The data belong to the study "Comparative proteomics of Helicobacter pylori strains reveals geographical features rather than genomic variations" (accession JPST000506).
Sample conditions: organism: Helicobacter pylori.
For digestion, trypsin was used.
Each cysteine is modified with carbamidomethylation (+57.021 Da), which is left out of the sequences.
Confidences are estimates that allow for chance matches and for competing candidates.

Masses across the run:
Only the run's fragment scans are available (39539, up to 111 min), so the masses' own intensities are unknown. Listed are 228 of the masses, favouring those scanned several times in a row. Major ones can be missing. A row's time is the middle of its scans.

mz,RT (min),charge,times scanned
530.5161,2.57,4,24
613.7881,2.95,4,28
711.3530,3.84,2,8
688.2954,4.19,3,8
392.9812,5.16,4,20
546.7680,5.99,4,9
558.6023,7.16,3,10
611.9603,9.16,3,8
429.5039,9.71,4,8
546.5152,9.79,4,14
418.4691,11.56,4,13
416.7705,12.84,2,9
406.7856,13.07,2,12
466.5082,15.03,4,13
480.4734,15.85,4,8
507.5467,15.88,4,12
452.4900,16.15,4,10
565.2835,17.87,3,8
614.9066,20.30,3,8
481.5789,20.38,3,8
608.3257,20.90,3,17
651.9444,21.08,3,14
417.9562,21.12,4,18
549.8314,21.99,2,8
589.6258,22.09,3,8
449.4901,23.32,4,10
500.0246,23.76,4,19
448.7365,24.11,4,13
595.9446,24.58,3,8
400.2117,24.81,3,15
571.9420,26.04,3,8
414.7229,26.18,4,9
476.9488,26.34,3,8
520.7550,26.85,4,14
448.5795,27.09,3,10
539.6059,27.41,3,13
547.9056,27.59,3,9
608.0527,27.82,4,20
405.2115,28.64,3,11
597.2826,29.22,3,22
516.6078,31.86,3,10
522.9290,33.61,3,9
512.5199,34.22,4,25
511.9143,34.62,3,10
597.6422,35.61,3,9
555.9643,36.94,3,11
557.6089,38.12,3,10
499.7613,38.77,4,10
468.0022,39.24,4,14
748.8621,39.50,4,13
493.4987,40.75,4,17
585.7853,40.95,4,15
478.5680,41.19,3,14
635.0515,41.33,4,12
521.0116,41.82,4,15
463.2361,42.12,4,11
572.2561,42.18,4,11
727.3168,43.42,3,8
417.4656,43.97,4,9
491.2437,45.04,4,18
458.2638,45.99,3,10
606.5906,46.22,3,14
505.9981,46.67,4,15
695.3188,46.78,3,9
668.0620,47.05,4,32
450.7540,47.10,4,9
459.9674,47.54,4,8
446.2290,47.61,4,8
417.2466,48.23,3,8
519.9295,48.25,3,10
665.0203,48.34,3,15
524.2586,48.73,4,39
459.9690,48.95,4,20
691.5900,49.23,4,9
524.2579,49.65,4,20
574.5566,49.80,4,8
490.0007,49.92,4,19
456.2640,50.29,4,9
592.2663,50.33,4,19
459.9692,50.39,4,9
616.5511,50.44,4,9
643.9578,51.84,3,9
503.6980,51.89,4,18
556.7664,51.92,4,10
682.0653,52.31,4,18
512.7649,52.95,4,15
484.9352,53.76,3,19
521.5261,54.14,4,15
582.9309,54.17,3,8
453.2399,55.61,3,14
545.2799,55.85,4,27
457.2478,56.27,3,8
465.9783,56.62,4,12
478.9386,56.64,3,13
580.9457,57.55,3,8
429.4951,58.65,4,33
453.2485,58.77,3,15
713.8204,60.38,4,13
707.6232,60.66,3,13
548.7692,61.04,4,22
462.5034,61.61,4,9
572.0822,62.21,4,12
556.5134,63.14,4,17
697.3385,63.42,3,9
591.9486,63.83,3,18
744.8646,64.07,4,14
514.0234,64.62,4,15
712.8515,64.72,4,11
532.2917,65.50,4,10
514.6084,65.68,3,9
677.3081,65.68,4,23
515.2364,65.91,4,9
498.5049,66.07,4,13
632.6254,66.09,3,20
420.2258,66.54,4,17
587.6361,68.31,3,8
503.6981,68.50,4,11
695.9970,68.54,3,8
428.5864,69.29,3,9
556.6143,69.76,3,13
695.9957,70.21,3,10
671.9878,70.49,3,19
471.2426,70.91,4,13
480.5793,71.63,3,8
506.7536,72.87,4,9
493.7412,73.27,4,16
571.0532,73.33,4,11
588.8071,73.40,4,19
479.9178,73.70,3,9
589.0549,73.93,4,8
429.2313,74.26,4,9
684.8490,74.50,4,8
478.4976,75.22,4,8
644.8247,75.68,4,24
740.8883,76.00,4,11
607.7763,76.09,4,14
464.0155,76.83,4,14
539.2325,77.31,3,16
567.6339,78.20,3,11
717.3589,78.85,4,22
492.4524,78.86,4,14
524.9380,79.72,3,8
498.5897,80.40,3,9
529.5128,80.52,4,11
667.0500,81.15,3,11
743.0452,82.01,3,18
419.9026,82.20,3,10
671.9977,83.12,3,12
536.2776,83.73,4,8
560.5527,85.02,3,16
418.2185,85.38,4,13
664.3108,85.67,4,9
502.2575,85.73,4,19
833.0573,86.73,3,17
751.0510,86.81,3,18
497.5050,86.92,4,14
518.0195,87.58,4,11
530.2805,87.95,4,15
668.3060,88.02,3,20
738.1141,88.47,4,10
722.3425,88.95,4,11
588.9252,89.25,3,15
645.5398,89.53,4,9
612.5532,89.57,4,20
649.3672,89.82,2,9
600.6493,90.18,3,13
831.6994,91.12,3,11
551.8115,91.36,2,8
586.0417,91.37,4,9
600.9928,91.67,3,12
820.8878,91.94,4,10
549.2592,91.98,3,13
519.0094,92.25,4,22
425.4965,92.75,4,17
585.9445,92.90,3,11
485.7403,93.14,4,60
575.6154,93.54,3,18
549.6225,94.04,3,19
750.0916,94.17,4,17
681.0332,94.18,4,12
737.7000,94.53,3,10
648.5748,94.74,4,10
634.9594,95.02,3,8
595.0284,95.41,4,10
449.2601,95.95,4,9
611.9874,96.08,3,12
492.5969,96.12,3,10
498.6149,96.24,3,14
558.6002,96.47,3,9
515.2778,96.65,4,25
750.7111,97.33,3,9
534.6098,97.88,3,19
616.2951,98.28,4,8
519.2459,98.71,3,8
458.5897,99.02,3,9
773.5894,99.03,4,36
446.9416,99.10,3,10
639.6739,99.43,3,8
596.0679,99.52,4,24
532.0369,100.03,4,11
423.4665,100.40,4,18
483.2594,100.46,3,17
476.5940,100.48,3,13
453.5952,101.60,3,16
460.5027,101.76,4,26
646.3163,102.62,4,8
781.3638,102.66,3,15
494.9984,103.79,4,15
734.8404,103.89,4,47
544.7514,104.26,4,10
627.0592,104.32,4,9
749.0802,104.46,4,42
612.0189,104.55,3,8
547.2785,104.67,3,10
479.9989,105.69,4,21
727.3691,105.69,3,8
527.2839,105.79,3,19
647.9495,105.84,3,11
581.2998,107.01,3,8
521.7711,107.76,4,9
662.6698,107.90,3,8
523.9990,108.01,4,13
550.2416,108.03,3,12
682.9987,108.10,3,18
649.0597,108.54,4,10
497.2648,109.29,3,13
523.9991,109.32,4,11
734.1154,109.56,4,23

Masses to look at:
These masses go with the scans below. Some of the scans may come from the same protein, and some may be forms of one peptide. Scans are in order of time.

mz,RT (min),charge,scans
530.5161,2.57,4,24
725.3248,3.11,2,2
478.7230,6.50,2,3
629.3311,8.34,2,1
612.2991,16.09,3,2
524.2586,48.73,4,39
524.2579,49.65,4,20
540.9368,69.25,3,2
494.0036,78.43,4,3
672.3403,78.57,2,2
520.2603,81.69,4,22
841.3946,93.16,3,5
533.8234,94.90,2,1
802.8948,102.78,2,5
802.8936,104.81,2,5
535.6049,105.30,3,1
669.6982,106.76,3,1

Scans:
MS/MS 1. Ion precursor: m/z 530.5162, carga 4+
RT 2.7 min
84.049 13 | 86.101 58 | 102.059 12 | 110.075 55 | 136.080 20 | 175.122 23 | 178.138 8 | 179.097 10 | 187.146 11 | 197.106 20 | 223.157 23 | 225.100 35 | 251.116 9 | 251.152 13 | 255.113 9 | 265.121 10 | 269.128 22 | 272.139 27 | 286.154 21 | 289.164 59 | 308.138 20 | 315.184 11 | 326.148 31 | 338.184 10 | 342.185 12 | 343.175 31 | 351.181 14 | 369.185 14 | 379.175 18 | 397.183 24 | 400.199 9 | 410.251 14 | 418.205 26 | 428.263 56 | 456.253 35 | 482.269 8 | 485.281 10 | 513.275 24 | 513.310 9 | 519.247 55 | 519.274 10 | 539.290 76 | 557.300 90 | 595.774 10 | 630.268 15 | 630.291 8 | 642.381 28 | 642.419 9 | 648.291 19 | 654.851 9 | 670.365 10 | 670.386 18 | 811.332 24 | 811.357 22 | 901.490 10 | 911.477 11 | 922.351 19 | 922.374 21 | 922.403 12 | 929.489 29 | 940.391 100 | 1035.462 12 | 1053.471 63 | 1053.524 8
Proposed sequence: ERGITIATSHIEYETENR - near certain
Protein: Elongation factor Tu (tuf, P56003)
Explained peaks: y7+ 940.391, b5+ 557.300, b5-H2O+ 539.290, y8+ 1053.471, y2+ 289.164, a4+ 428.263, y4+ 519.247, b4+ 456.253, internal SH 225.100, b3+ 343.175, b3-NH3+ 326.148, b9+ 929.489, y2-NH3+ 272.139, y3+ 418.205, y6-H2O++ 397.183, y1+ 175.122, internal HI-CO 223.157, b2-NH3+ 269.128, y6+ 811.357, b2+ 286.154, internal SH-CO 197.106, y5+ 648.291, b6+ 670.386, internal HI 251.152, a1+ 102.059, y7-H2O+ 922.403, y8-H2O+ 1035.462, b9-H2O+ 911.477, a3+ 315.184, internal SHI 338.184, y9++ 595.774, y3-H2O+ 400.199, y4-H2O++ 251.116, b12++ 654.851, y5-H2O+ 630.291

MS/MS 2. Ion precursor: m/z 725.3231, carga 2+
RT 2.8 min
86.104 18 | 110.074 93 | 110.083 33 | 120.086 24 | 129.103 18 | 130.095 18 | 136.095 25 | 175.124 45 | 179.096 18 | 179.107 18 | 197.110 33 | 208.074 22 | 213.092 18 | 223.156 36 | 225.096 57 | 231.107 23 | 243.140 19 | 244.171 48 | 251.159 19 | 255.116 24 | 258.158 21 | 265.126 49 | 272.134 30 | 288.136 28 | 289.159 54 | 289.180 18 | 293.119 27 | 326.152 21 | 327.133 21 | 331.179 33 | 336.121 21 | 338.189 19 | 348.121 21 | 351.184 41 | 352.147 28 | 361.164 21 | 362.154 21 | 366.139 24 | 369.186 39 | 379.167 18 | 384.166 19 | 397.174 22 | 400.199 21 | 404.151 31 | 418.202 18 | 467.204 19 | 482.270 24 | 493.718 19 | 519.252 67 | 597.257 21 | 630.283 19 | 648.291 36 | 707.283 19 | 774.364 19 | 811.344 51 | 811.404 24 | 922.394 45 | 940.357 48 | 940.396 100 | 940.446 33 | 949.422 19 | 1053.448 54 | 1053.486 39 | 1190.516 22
Compared with scan 1, the neutral mass is about 669.40 Da lighter. Shared peaks include scan 1's y1+, y2+, y3+, y4+, y5+, y6+, y7+ and y8+.
Proposed sequence: ATSHIEYETENR - near certain
Protein: Elongation factor Tu (tuf, P56003)
Explained peaks: y7+ 940.396, y4+ 519.252, y2+ 289.159, y6+ 811.344, y1+ 175.124, y7-H2O+ 922.394, y8+ 1053.486, a4+ 369.186, y5+ 648.291, y2-NH3+ 272.134, y9+ 1190.516, b4+ 397.174, y3-H2O+ 400.199, y5-H2O+ 630.283, b4-H2O+ 379.167, y3+ 418.202

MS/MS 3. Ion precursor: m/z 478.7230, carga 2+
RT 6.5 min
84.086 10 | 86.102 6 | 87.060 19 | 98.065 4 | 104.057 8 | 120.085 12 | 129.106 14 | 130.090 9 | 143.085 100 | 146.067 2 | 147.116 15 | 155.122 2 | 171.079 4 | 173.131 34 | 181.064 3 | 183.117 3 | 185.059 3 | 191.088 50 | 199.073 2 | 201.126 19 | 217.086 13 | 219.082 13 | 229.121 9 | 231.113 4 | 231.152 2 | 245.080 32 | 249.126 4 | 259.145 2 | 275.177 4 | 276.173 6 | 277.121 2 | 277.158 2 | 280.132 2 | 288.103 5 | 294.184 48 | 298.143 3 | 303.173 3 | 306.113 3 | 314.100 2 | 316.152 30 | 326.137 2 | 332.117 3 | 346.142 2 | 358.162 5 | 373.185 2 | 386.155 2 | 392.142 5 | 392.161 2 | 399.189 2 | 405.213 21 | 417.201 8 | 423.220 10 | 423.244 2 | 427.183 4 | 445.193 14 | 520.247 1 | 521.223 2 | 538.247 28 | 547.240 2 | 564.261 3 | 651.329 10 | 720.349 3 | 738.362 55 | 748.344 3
Proposed sequence: SMSIDEFK - near certain
Protein: Outer membrane protein (C2842_01640, A0AAC8MZW6)
Explained peaks: y6+ 738.362, a2+ 191.088, y2+ 294.184, internal SID 316.152, y4+ 538.247, y3-H2O+ 405.213, y1+ 147.116, internal SIDE 445.193, b2+ 219.082, y3+ 423.220, y5+ 651.329, y1-NH3+ 130.090, y2-H2O+ 276.173, internal IDE 358.162, b3-H2O+ 288.103, internal DEF 392.142, internal SID-H2O 298.143, b3+ 306.113, y6-H2O+ 720.349, y2-NH3+ 277.158, y4-NH3+ 521.223, y4-H2O+ 520.247

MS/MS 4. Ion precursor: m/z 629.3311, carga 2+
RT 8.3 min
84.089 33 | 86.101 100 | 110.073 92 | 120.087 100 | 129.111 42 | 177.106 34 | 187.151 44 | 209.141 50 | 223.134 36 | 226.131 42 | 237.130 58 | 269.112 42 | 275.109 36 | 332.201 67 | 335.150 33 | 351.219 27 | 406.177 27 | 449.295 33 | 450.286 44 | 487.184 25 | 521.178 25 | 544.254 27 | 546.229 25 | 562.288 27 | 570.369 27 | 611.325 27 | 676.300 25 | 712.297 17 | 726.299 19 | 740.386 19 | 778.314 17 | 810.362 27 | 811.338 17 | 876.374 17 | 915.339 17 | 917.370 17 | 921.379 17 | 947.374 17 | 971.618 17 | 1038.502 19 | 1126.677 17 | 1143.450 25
Proposed sequence: no confident match

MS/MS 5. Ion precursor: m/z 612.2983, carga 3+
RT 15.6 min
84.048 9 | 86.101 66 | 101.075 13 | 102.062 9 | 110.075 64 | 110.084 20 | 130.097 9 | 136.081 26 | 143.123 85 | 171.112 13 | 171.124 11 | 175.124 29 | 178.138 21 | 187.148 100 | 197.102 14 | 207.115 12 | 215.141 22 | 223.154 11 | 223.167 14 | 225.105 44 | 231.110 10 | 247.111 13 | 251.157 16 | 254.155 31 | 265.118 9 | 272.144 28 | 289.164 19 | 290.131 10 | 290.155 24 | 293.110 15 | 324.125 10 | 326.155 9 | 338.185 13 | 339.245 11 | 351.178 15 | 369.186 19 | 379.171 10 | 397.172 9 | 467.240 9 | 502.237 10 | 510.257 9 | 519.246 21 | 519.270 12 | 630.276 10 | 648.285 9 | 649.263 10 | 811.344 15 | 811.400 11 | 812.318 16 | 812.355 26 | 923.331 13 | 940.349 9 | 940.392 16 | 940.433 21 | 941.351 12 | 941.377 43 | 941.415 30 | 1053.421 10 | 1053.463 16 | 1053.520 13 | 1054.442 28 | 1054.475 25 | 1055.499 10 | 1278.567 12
Proposed sequence: GITIATSHIEYETENR as its M+1 isotope - long shot
Protein: Elongation factor Tu (tuf, P56003), if the peptide is right
Explained peaks: b3-H2O+ 254.155, y1+ 175.124, y6+ isotope 812.355, y8+ isotope 1054.475, y4+ 519.246, y2+ 289.164, y8+ 1053.463, y7+ 940.392, y6+ 811.344, y7-NH3+ 923.331, b2+ 171.112, internal SHI 338.185, y5-H2O+ 630.276, y4-NH3+ 502.237, y6-H2O++ 397.172, y5+ 648.285

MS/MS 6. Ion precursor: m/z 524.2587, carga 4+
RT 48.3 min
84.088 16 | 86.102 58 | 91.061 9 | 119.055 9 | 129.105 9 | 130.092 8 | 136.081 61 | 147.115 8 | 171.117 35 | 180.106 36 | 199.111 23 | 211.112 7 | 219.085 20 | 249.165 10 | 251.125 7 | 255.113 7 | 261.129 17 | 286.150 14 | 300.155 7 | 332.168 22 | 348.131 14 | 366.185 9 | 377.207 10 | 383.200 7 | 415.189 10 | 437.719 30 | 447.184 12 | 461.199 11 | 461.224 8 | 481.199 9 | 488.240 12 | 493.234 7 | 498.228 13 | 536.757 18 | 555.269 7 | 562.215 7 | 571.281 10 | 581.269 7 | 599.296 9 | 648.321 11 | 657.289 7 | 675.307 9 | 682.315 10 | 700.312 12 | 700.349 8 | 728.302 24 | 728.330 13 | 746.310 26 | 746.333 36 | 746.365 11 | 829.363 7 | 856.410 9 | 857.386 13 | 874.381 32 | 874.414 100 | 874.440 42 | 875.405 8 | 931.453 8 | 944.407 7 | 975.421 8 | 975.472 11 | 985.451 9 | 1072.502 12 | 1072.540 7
Proposed sequence: LM(ox)AEVDAYIPTPERDTEK - near certain
Protein: Elongation factor Tu (tuf, P56003)
Explained peaks: y7+ 874.414, y3-H2O++ 180.106, b7+ 746.333, y7++ 437.719, b3+ 332.168, y9++ 536.757, b2+ 261.129, internal PERD 498.228, b7-H2O+ 728.330, y7-NH3+ 857.386, y8++ 488.240, y5+ 648.321, y8+ 975.472, b4+ 461.199, y3+ 377.207, internal AEVD 415.189, y1-H2O+ 129.105, y7-H2O+ 856.410, b6+ 675.307, y7+ isotope 875.405, y1+ 147.115, y9+ 1072.540, internal AEV 300.155, internal PER 383.200, b6-H2O+ 657.289

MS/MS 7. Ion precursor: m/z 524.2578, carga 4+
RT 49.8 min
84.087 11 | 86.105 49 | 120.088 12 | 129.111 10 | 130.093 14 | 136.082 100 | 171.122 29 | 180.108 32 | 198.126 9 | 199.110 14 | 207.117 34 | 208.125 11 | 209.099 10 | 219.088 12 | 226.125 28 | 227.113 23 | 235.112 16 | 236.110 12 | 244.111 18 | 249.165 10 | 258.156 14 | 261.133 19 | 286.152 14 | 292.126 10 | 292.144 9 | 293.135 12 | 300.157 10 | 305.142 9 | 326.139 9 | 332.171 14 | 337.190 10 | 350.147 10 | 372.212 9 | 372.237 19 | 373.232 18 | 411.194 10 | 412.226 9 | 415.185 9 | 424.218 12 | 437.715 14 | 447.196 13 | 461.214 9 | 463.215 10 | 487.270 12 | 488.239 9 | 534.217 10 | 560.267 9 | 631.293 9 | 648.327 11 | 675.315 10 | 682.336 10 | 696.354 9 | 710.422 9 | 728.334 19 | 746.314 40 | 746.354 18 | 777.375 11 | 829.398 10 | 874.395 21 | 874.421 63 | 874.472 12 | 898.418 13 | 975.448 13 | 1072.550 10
Same precursor as scan 6. Shared peaks include scan 6's b2+, b3+, b6+, y5+, y7+, y7++, y8++ and y9+.
Proposed sequence: LM(ox)AEVDAYIPTPERDTEK - near certain
Protein: Elongation factor Tu (tuf, P56003)
Explained peaks: y7+ 874.421, b2+ 261.133, b7-H2O+ 728.334, b7+ 746.354, b3+ 332.171, y7++ 437.715, y8+ 975.448, internal M(ox)AEV 447.196, y6+ 777.375, y5+ 648.327, b6+ 675.315, internal AEV 300.157, immonium R 129.111, b7-CH4SO+ 682.336, y9+ 1072.550, internal DAYI 463.215, b5+ 560.267, y5-NH3+ 631.293, y7+++ 292.144, b4+ 461.214, internal AEVD 415.185, y8++ 488.239

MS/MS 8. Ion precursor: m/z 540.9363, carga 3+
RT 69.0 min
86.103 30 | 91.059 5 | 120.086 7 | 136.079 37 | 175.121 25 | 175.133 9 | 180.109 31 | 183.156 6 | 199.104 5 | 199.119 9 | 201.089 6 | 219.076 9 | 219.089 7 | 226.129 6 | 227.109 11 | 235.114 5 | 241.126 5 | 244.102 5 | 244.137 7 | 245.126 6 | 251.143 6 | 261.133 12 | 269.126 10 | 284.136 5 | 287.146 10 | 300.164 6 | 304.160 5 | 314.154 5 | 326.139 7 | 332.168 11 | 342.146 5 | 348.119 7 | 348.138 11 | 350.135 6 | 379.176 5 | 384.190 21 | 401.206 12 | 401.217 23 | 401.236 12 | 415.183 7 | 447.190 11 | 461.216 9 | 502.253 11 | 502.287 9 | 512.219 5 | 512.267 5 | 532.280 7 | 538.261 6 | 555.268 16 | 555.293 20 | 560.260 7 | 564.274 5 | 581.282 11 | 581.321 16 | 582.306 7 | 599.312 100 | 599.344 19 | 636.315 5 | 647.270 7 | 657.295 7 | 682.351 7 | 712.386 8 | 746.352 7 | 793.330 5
Relative to scan 7, this peptide measures about 473.22 Da lighter. Recurring here: that scan's b2+, b3+, b4+, b5+ and b7+. Moved by the same mass: that scan's y6+ to 304.160 (y2+ here), y7+ to 401.217 (y3+ here).
Proposed sequence: LM(ox)AEVDAYIPTPER - near certain
Protein: Elongation factor Tu (tuf, P56003)
Explained peaks: y5+ 599.312, immonium Y 136.079, y1+ 175.121, y3+ 401.217, y3-NH3+ 384.190, y5-H2O+ 581.321, b2+ 261.133, internal M(ox)AEV 447.190, y4+ 502.253, b3+ 332.168, y2-NH3+ 287.146, b4+ 461.216, y6+ 712.386, b6-H2O+ 657.295, a5+ 532.280, b5+ 560.260, internal M(ox)AE 348.119, internal AEVD 415.183, y5-NH3+ 582.306, b7+ 746.352, b7-CH4SO+ 682.351, internal AE 201.089, y5++ 300.164, internal DAY 350.135, y11-H2O++ 636.315, b3-H2O+ 314.154, internal AY 235.114, y2+ 304.160

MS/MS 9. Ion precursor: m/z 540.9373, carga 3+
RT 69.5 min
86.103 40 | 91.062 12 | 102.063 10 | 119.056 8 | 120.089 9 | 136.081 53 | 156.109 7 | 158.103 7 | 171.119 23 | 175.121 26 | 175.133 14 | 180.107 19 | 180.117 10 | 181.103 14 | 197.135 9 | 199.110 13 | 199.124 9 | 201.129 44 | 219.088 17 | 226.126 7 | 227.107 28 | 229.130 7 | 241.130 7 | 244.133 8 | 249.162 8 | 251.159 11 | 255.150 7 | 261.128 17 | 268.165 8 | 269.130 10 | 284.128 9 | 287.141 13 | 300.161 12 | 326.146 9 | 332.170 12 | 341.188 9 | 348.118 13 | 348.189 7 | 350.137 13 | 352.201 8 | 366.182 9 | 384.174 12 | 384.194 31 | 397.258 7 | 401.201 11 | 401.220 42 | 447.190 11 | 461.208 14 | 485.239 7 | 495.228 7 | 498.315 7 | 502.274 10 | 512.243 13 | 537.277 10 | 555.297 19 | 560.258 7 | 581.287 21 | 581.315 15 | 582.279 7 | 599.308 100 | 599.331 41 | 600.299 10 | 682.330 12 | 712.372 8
The same precursor as scan 8 and at about the same time. The peaks in common include that scan's b3+, b4+, b5+, y1+, y3+, y5+, y5++ and y6+.
Proposed sequence: LM(ox)AEVDAYIPTPER - near certain
Protein: Elongation factor Tu (tuf, P56003)
Explained peaks: y5+ 599.308, y3+ 401.220, y3-NH3+ 384.194, y1+ 175.121, b2+ 261.128, y5-H2O+ 581.315, b4+ 461.208, y2-NH3+ 287.141, internal DAY 350.137, internal M(ox)AE 348.118, y5++ 300.161, b3+ 332.170, internal M(ox)AEV 447.190, y4+ 502.274, b3-CH4SO+ 268.165, y6+ 712.372, y5-NH3+ 582.279, y4-NH3+ 485.239, b5+ 560.258, y6-NH3++ 348.189

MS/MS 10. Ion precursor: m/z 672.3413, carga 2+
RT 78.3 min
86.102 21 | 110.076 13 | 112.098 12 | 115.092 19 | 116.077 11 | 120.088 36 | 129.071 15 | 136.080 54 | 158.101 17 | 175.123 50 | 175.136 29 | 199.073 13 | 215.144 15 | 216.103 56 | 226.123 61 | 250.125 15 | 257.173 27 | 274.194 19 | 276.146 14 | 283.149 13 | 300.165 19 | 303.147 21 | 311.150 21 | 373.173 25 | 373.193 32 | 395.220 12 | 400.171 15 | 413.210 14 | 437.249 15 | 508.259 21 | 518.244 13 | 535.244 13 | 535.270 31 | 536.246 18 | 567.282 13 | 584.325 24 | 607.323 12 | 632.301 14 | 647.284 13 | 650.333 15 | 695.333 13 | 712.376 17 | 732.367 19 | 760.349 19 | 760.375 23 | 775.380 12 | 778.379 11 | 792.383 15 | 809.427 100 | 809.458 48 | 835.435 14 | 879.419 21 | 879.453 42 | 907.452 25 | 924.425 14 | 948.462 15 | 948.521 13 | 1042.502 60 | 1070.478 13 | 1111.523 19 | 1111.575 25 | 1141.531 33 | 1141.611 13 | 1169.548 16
Proposed sequence: TNYRPQFYVR - near certain
Protein: Elongation factor Tu (tuf, P56003)
Explained peaks: y6+ 809.427, a8+ 1042.502, b2+ 216.103, y1+ 175.123, a7+ 879.453, internal PQF 373.193, b4+ 535.270, b7+ 907.452, y8-NH3+ 1111.575, y4+ 584.325, b6+ 760.375, y2+ 274.194, internal PQFY 536.246, y5+ 712.376, b9+ 1169.548, y3+ 437.249, y6-NH3+ 792.383, b5+ 632.301, y5-NH3+ 695.333, b2-NH3+ 199.073, b4-NH3+ 518.244, y4-NH3+ 567.282, y7-NH3+ 948.521, b8+ 1070.478

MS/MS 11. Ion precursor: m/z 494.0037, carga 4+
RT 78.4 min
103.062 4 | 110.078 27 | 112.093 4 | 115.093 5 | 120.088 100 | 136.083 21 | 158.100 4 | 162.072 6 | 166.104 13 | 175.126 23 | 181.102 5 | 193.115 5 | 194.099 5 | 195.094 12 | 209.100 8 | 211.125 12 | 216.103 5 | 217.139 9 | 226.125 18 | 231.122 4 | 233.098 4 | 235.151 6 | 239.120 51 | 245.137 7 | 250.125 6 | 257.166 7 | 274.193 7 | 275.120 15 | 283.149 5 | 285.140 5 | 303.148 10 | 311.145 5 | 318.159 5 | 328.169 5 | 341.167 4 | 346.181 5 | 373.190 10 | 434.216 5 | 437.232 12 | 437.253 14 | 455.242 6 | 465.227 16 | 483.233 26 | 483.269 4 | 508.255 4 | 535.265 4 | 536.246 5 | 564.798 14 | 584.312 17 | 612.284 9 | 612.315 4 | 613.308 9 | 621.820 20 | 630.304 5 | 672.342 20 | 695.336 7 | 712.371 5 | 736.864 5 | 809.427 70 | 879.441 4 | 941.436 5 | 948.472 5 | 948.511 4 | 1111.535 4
Relative to scan 10, the neutral mass is about 629.32 Da heavier. Recurring here: scan 10's y2+, y3+, y4+, y5+ and y6+.
Proposed sequence: HTPFFTNYRPQFYVR - near certain
Protein: Elongation factor Tu (tuf, P56003)
Explained peaks: y6+ 809.427, b4+ 483.233, y9++ 621.820, y10++ 672.342, y4+ 584.312, b4-H2O+ 465.227, y3+ 437.253, y8++ 564.798, internal PQF 373.190, y9-NH3++ 613.308, b5-H2O+ 612.284, y2-NH3+ 257.166, b11++ 695.336, y2+ 274.193, a4+ 455.242, internal PQFY 536.246, b5+ 630.304, b3-H2O+ 318.159, y5+ 712.371, y11-H2O++ 736.864, internal TPF-H2O 328.169, internal NYR 434.216, internal TPF 346.181, y7-NH3+ 948.511, internal TNYR 535.265, y7++ 483.269

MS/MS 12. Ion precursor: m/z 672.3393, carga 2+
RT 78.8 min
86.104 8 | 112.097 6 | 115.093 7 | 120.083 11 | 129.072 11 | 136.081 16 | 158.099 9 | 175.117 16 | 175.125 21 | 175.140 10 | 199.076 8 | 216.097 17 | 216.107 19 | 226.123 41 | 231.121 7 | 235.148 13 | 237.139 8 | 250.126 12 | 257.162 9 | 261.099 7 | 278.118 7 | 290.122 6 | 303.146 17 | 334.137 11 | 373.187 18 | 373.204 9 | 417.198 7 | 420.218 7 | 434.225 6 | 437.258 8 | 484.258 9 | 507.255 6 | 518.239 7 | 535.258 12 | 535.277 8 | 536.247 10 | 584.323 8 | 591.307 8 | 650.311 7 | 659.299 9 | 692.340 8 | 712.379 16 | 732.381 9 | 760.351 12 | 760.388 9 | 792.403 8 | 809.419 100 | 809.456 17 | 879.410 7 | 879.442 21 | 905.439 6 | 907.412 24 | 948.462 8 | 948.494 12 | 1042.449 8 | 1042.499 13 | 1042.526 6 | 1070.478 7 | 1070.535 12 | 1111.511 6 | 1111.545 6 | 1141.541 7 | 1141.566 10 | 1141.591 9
The same precursor as scan 10. Shared peaks include that scan's b4+, b6+, b8+, y1+, y3+, y4+, y5+ and y6+.
Proposed sequence: TNYRPQFYVR - near certain
Protein: Elongation factor Tu (tuf, P56003)
Explained peaks: y6+ 809.419, b7+ 907.412, a7+ 879.442, internal PQF 373.187, b2+ 216.097, y1+ 175.117, y5+ 712.379, a8+ 1042.499, b4+ 535.258, y7-NH3+ 948.494, immonium F 120.083, internal PQFY 536.247, a6+ 732.381, y2-NH3+ 257.162, b6+ 760.388, b2-NH3+ 199.076, y4+ 584.323, y6-NH3+ 792.403, y3+ 437.258, y3-NH3+ 420.218, b4-NH3+ 518.239, b8+ 1070.478, y8-NH3+ 1111.545

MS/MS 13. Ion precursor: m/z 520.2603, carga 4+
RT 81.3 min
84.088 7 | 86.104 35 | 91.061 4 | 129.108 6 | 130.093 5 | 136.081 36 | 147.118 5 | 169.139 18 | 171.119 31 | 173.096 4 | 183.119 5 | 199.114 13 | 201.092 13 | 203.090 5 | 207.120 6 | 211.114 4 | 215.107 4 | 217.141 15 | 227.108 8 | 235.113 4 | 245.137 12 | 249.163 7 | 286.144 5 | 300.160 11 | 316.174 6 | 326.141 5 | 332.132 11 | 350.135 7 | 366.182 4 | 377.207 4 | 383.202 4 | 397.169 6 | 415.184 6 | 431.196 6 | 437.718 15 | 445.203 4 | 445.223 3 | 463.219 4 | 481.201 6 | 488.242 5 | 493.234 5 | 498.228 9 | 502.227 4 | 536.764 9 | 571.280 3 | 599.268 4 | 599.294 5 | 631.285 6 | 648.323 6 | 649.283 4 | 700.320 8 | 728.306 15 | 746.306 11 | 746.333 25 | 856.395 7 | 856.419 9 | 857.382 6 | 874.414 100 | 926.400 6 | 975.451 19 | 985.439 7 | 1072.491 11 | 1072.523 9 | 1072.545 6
Compared with scan 7, the neutral mass is about 15.99 Da lighter. Shared peaks include that scan's y5+, y7+, y7++, y8+ and y8++. Moved by the same mass: that scan's b2+ to 245.137, b3+ to 316.174.
Proposed sequence: LMAEVDAYIPTPERDTEK - near certain
Protein: Elongation factor Tu (tuf, P56003)
Explained peaks: y7+ 874.414, y8+ 975.451, y7++ 437.718, a2+ 217.141, b2+ 245.137, internal MAE 332.132, internal AEV 300.160, y9++ 536.764, y7-H2O+ 856.419, internal PERD 498.228, y9+ 1072.523, internal DAY 350.135, internal MAEV 431.196, b3+ 316.174, internal AEVD 415.184, y5-NH3+ 631.285, y7-NH3+ 857.382, y5+ 648.323, internal VDA 286.144, y1+ 147.118, y8++ 488.242, b4+ 445.203, internal PER 383.202, y3+ 377.207, internal DAYI 463.219, internal ERDT 502.227

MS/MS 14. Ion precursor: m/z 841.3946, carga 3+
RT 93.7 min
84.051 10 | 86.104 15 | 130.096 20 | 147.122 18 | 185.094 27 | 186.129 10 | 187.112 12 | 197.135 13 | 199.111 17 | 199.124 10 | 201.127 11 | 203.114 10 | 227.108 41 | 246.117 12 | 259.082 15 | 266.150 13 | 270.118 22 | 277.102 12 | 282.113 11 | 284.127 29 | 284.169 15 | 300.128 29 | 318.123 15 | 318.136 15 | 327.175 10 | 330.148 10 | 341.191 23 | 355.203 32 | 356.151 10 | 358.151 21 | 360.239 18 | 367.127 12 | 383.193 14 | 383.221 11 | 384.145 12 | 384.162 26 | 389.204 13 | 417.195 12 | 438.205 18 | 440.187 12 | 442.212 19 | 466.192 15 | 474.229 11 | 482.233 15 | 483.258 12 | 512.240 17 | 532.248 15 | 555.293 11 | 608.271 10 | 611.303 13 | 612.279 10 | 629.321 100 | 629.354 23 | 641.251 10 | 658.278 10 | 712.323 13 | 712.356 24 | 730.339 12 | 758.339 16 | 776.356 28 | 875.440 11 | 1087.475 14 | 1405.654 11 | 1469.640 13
Proposed sequence: TTDVTGSITLPEGVEM(ox)VM(ox)PGDNVK - toss-up
Protein: Elongation factor Tu (tuf, P56003), if the peptide is right
Explained peaks: y6+ 629.321, internal PEG 284.127, b3-H2O+ 300.128, y7+ 776.356, b2-H2O+ 185.094, y7-CH4SO+ 712.356, y8++ 438.205, y7-H2O+ 758.339, b3+ 318.123, y5+ 532.248, internal PEGV 383.193, a4+ 389.204, y6-H2O+ 611.303, internal PGDN 384.145, b4+ 417.195, y8+ 875.440, y6-NH3+ 612.279

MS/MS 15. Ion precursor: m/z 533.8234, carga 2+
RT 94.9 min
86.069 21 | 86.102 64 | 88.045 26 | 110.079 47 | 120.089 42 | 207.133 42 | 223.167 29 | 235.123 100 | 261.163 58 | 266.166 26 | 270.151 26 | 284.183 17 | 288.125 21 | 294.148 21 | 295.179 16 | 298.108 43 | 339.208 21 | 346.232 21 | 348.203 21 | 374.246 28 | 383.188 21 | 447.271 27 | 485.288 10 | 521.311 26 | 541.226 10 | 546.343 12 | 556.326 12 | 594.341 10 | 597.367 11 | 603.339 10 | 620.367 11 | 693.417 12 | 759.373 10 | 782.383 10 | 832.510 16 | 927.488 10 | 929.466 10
Proposed sequence: PHIVVFLNK - near certain
Protein: Elongation factor Tu (tuf, P56003)
Explained peaks: b2+ 235.123, y2+ 261.163, a2+ 207.133, y3+ 374.246, b4+ 447.271, y4+ 521.311, b3+ 348.203, y7+ 832.510, b5+ 546.343, b6+ 693.417, y5+ 620.367, y8++ 485.288, y5-NH3+ 603.339

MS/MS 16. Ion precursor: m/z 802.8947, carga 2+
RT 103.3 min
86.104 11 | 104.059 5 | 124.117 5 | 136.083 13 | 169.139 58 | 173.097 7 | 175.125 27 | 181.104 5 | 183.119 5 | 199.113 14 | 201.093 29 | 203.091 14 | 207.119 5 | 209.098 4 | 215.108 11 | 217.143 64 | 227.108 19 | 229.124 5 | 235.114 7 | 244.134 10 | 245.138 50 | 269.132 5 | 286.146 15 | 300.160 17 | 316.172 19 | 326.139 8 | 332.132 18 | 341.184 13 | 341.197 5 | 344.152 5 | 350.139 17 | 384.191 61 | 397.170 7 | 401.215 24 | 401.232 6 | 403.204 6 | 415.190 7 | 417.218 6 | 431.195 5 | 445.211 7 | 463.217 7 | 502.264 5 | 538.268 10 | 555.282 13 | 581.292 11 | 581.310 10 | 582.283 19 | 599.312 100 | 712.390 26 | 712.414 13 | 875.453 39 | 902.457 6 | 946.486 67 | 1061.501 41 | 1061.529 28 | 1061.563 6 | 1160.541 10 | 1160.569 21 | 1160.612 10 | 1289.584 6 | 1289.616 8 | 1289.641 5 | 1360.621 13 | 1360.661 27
Against scan 8, the neutral mass is about 16.01 Da lighter. The peaks in common include scan 8's y1+, y3+, y4+, y5+ and y6+. Moved by the same mass: scan 8's b4+ to 445.211.
Proposed sequence: LMAEVDAYIPTPER - near certain
Protein: Elongation factor Tu (tuf, P56003)
Explained peaks: y5+ 599.312, y8+ 946.486, a2+ 217.143, y3-NH3+ 384.191, b2+ 245.138, y7+ 875.453, y9+ 1061.529, y1+ 175.125, y12+ 1360.661, y6+ 712.390, y3+ 401.215, y5-NH3+ 582.283, b3+ 316.172, internal MAE 332.132, internal AEV 300.160, internal DAY 350.139, y2-H2O+ 286.146, y10+ 1160.612, y5-H2O+ 581.310, internal DAYI 463.217, b4+ 445.211, a4+ 417.218, y4+ 502.264, internal MAEV 431.195, y11+ 1289.641

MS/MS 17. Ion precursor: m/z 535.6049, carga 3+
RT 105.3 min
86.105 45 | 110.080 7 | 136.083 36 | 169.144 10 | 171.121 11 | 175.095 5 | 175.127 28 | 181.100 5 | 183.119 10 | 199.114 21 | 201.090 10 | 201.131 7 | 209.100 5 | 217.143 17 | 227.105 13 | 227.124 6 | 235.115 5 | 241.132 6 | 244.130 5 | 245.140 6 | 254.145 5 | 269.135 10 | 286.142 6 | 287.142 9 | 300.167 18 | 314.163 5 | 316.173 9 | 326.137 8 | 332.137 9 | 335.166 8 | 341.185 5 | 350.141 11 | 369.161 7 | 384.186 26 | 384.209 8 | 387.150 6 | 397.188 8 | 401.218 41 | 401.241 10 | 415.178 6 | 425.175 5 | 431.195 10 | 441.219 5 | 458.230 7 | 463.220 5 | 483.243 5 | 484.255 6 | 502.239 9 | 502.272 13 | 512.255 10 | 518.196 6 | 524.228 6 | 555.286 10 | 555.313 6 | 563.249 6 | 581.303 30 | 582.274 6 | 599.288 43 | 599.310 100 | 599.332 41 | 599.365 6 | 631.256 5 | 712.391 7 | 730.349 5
Same neutral mass as scan 16, at another charge, but 2 min later. The peaks in common include that scan's b2+, b3+, y1+, y3+, y4+, y5+ and y6+.
Proposed sequence: LMAEVDAYIPTPER - near certain
Protein: Elongation factor Tu (tuf, P56003)
Explained peaks: y5+ 599.310, y3+ 401.218, y5-H2O+ 581.303, y1+ 175.127, y3-NH3+ 384.186, y5++ 300.167, a2+ 217.143, y4+ 502.272, internal DAY 350.141, internal MAEV 431.195, y2-NH3+ 287.142, b3+ 316.173, internal MAE 332.137, y6+ 712.391, y4-H2O+ 484.255, b2+ 245.140, y2-H2O+ 286.142, b2-H2O+ 227.124, y5-NH3+ 582.274, internal DAYI 463.220, b7+ 730.349

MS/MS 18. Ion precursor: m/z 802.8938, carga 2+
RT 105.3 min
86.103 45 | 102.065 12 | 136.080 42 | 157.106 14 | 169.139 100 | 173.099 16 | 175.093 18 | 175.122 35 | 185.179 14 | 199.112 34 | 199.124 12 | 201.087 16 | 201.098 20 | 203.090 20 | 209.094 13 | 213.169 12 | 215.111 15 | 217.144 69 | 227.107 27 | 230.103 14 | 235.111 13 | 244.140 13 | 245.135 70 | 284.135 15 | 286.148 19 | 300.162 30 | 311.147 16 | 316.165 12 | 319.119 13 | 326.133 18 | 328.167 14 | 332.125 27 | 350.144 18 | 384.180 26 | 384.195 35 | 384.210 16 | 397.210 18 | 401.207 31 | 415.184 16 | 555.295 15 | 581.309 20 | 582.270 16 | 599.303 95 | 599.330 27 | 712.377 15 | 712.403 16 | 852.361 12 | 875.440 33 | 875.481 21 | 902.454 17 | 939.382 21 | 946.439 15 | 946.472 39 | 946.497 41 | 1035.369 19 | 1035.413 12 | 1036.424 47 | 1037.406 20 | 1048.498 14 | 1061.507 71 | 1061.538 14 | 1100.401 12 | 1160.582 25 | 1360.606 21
Same precursor as scan 16, but 2 min later. The peaks in common include scan 16's b2+, b3+, y1+, y3+, y5+, y6+, y8+ and y9+.
Proposed sequence: LMAEVDAYIPTPER - near certain
Protein: Elongation factor Tu (tuf, P56003)
Explained peaks: y5+ 599.303, b2+ 245.135, a2+ 217.144, y8+ 946.497, y1+ 175.122, y3-NH3+ 384.195, y3+ 401.207, internal MAE 332.125, y10+ 1160.582, y7+ 875.481, y5-H2O+ 581.309, y2-H2O+ 286.148, y5-NH3+ 582.270, y6+ 712.403, internal AEVD 415.184, y1-H2O+ 157.106, y9+ 1061.538, b3+ 316.165

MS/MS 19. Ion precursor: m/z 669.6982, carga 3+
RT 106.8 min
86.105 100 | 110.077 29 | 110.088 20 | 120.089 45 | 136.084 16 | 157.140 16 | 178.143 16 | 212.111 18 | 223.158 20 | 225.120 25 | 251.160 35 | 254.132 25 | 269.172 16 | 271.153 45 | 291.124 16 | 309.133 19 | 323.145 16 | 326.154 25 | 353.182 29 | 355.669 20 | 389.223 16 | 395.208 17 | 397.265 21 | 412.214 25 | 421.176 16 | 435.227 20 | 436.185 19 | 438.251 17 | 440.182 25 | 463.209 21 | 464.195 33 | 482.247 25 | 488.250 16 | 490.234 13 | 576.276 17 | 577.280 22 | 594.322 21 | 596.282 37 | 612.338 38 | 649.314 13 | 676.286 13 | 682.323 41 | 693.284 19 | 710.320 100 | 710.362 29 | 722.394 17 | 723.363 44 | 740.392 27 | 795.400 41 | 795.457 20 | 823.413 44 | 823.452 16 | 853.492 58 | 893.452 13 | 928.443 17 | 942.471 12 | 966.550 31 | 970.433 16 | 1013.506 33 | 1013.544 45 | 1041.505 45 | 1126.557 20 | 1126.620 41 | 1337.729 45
Proposed sequence: NRPNNNLFAIIQGGTHLK - near certain
Protein: a variant or close relative of Queuine tRNA-ribosyltransferase (tgt, O08314)
Explained peaks: b6+ 710.320, y8+ 853.492, b9+ 1041.505, b2+ 271.153, y7-NH3+ 723.363, b7+ 823.413, y6+ 612.338, b5+ 596.282, y9+ 966.550, y7+ 740.392, b2-NH3+ 254.132, b7++ 412.214, internal PNNN 440.182, b4+ 482.247, y3+ 397.265, y6-H2O+ 594.322, b6++ 355.669, b6-NH3+ 693.284, y7-H2O+ 722.394, b2++ 136.084

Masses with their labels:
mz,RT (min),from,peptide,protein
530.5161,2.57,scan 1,ERGITIATSHIEYETENR,tuf
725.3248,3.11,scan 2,ATSHIEYETENR,tuf
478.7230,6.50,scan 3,SMSIDEFK,Outer membrane protein (A0AAC8MZW6)
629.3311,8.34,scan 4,not assigned,-
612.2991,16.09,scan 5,GITIATSHIEYETENR as its M+1 isotope (only a guess),"tuf, if the peptide is right"
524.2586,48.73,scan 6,LM(ox)AEVDAYIPTPERDTEK,tuf
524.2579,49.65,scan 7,LM(ox)AEVDAYIPTPERDTEK,tuf
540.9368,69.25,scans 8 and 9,LM(ox)AEVDAYIPTPER,tuf
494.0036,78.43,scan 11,HTPFFTNYRPQFYVR,tuf
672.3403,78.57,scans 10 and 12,TNYRPQFYVR,tuf
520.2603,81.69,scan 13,LMAEVDAYIPTPERDTEK,tuf
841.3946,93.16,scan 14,TTDVTGSITLPEGVEM(ox)VM(ox)PGDNVK (uncertain),"tuf, if the peptide is right"
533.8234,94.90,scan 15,PHIVVFLNK,tuf
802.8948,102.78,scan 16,LMAEVDAYIPTPER,tuf
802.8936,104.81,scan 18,LMAEVDAYIPTPER,tuf
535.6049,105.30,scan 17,LMAEVDAYIPTPER,tuf
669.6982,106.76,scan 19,NRPNNNLFAIIQGGTHLK,a variant or close relative of tgt

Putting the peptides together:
- Scans 1, 2, 6, 7, 8, 9, 10, 11, 12, 13, 15, 16, 17 and 18: 7 peptides of Elongation factor Tu (tuf, P56003). These scans cover residues 58-75, 129-137, 197-214 and 325-339 of its 399 residues. Scans 5 and 14 may belong here too.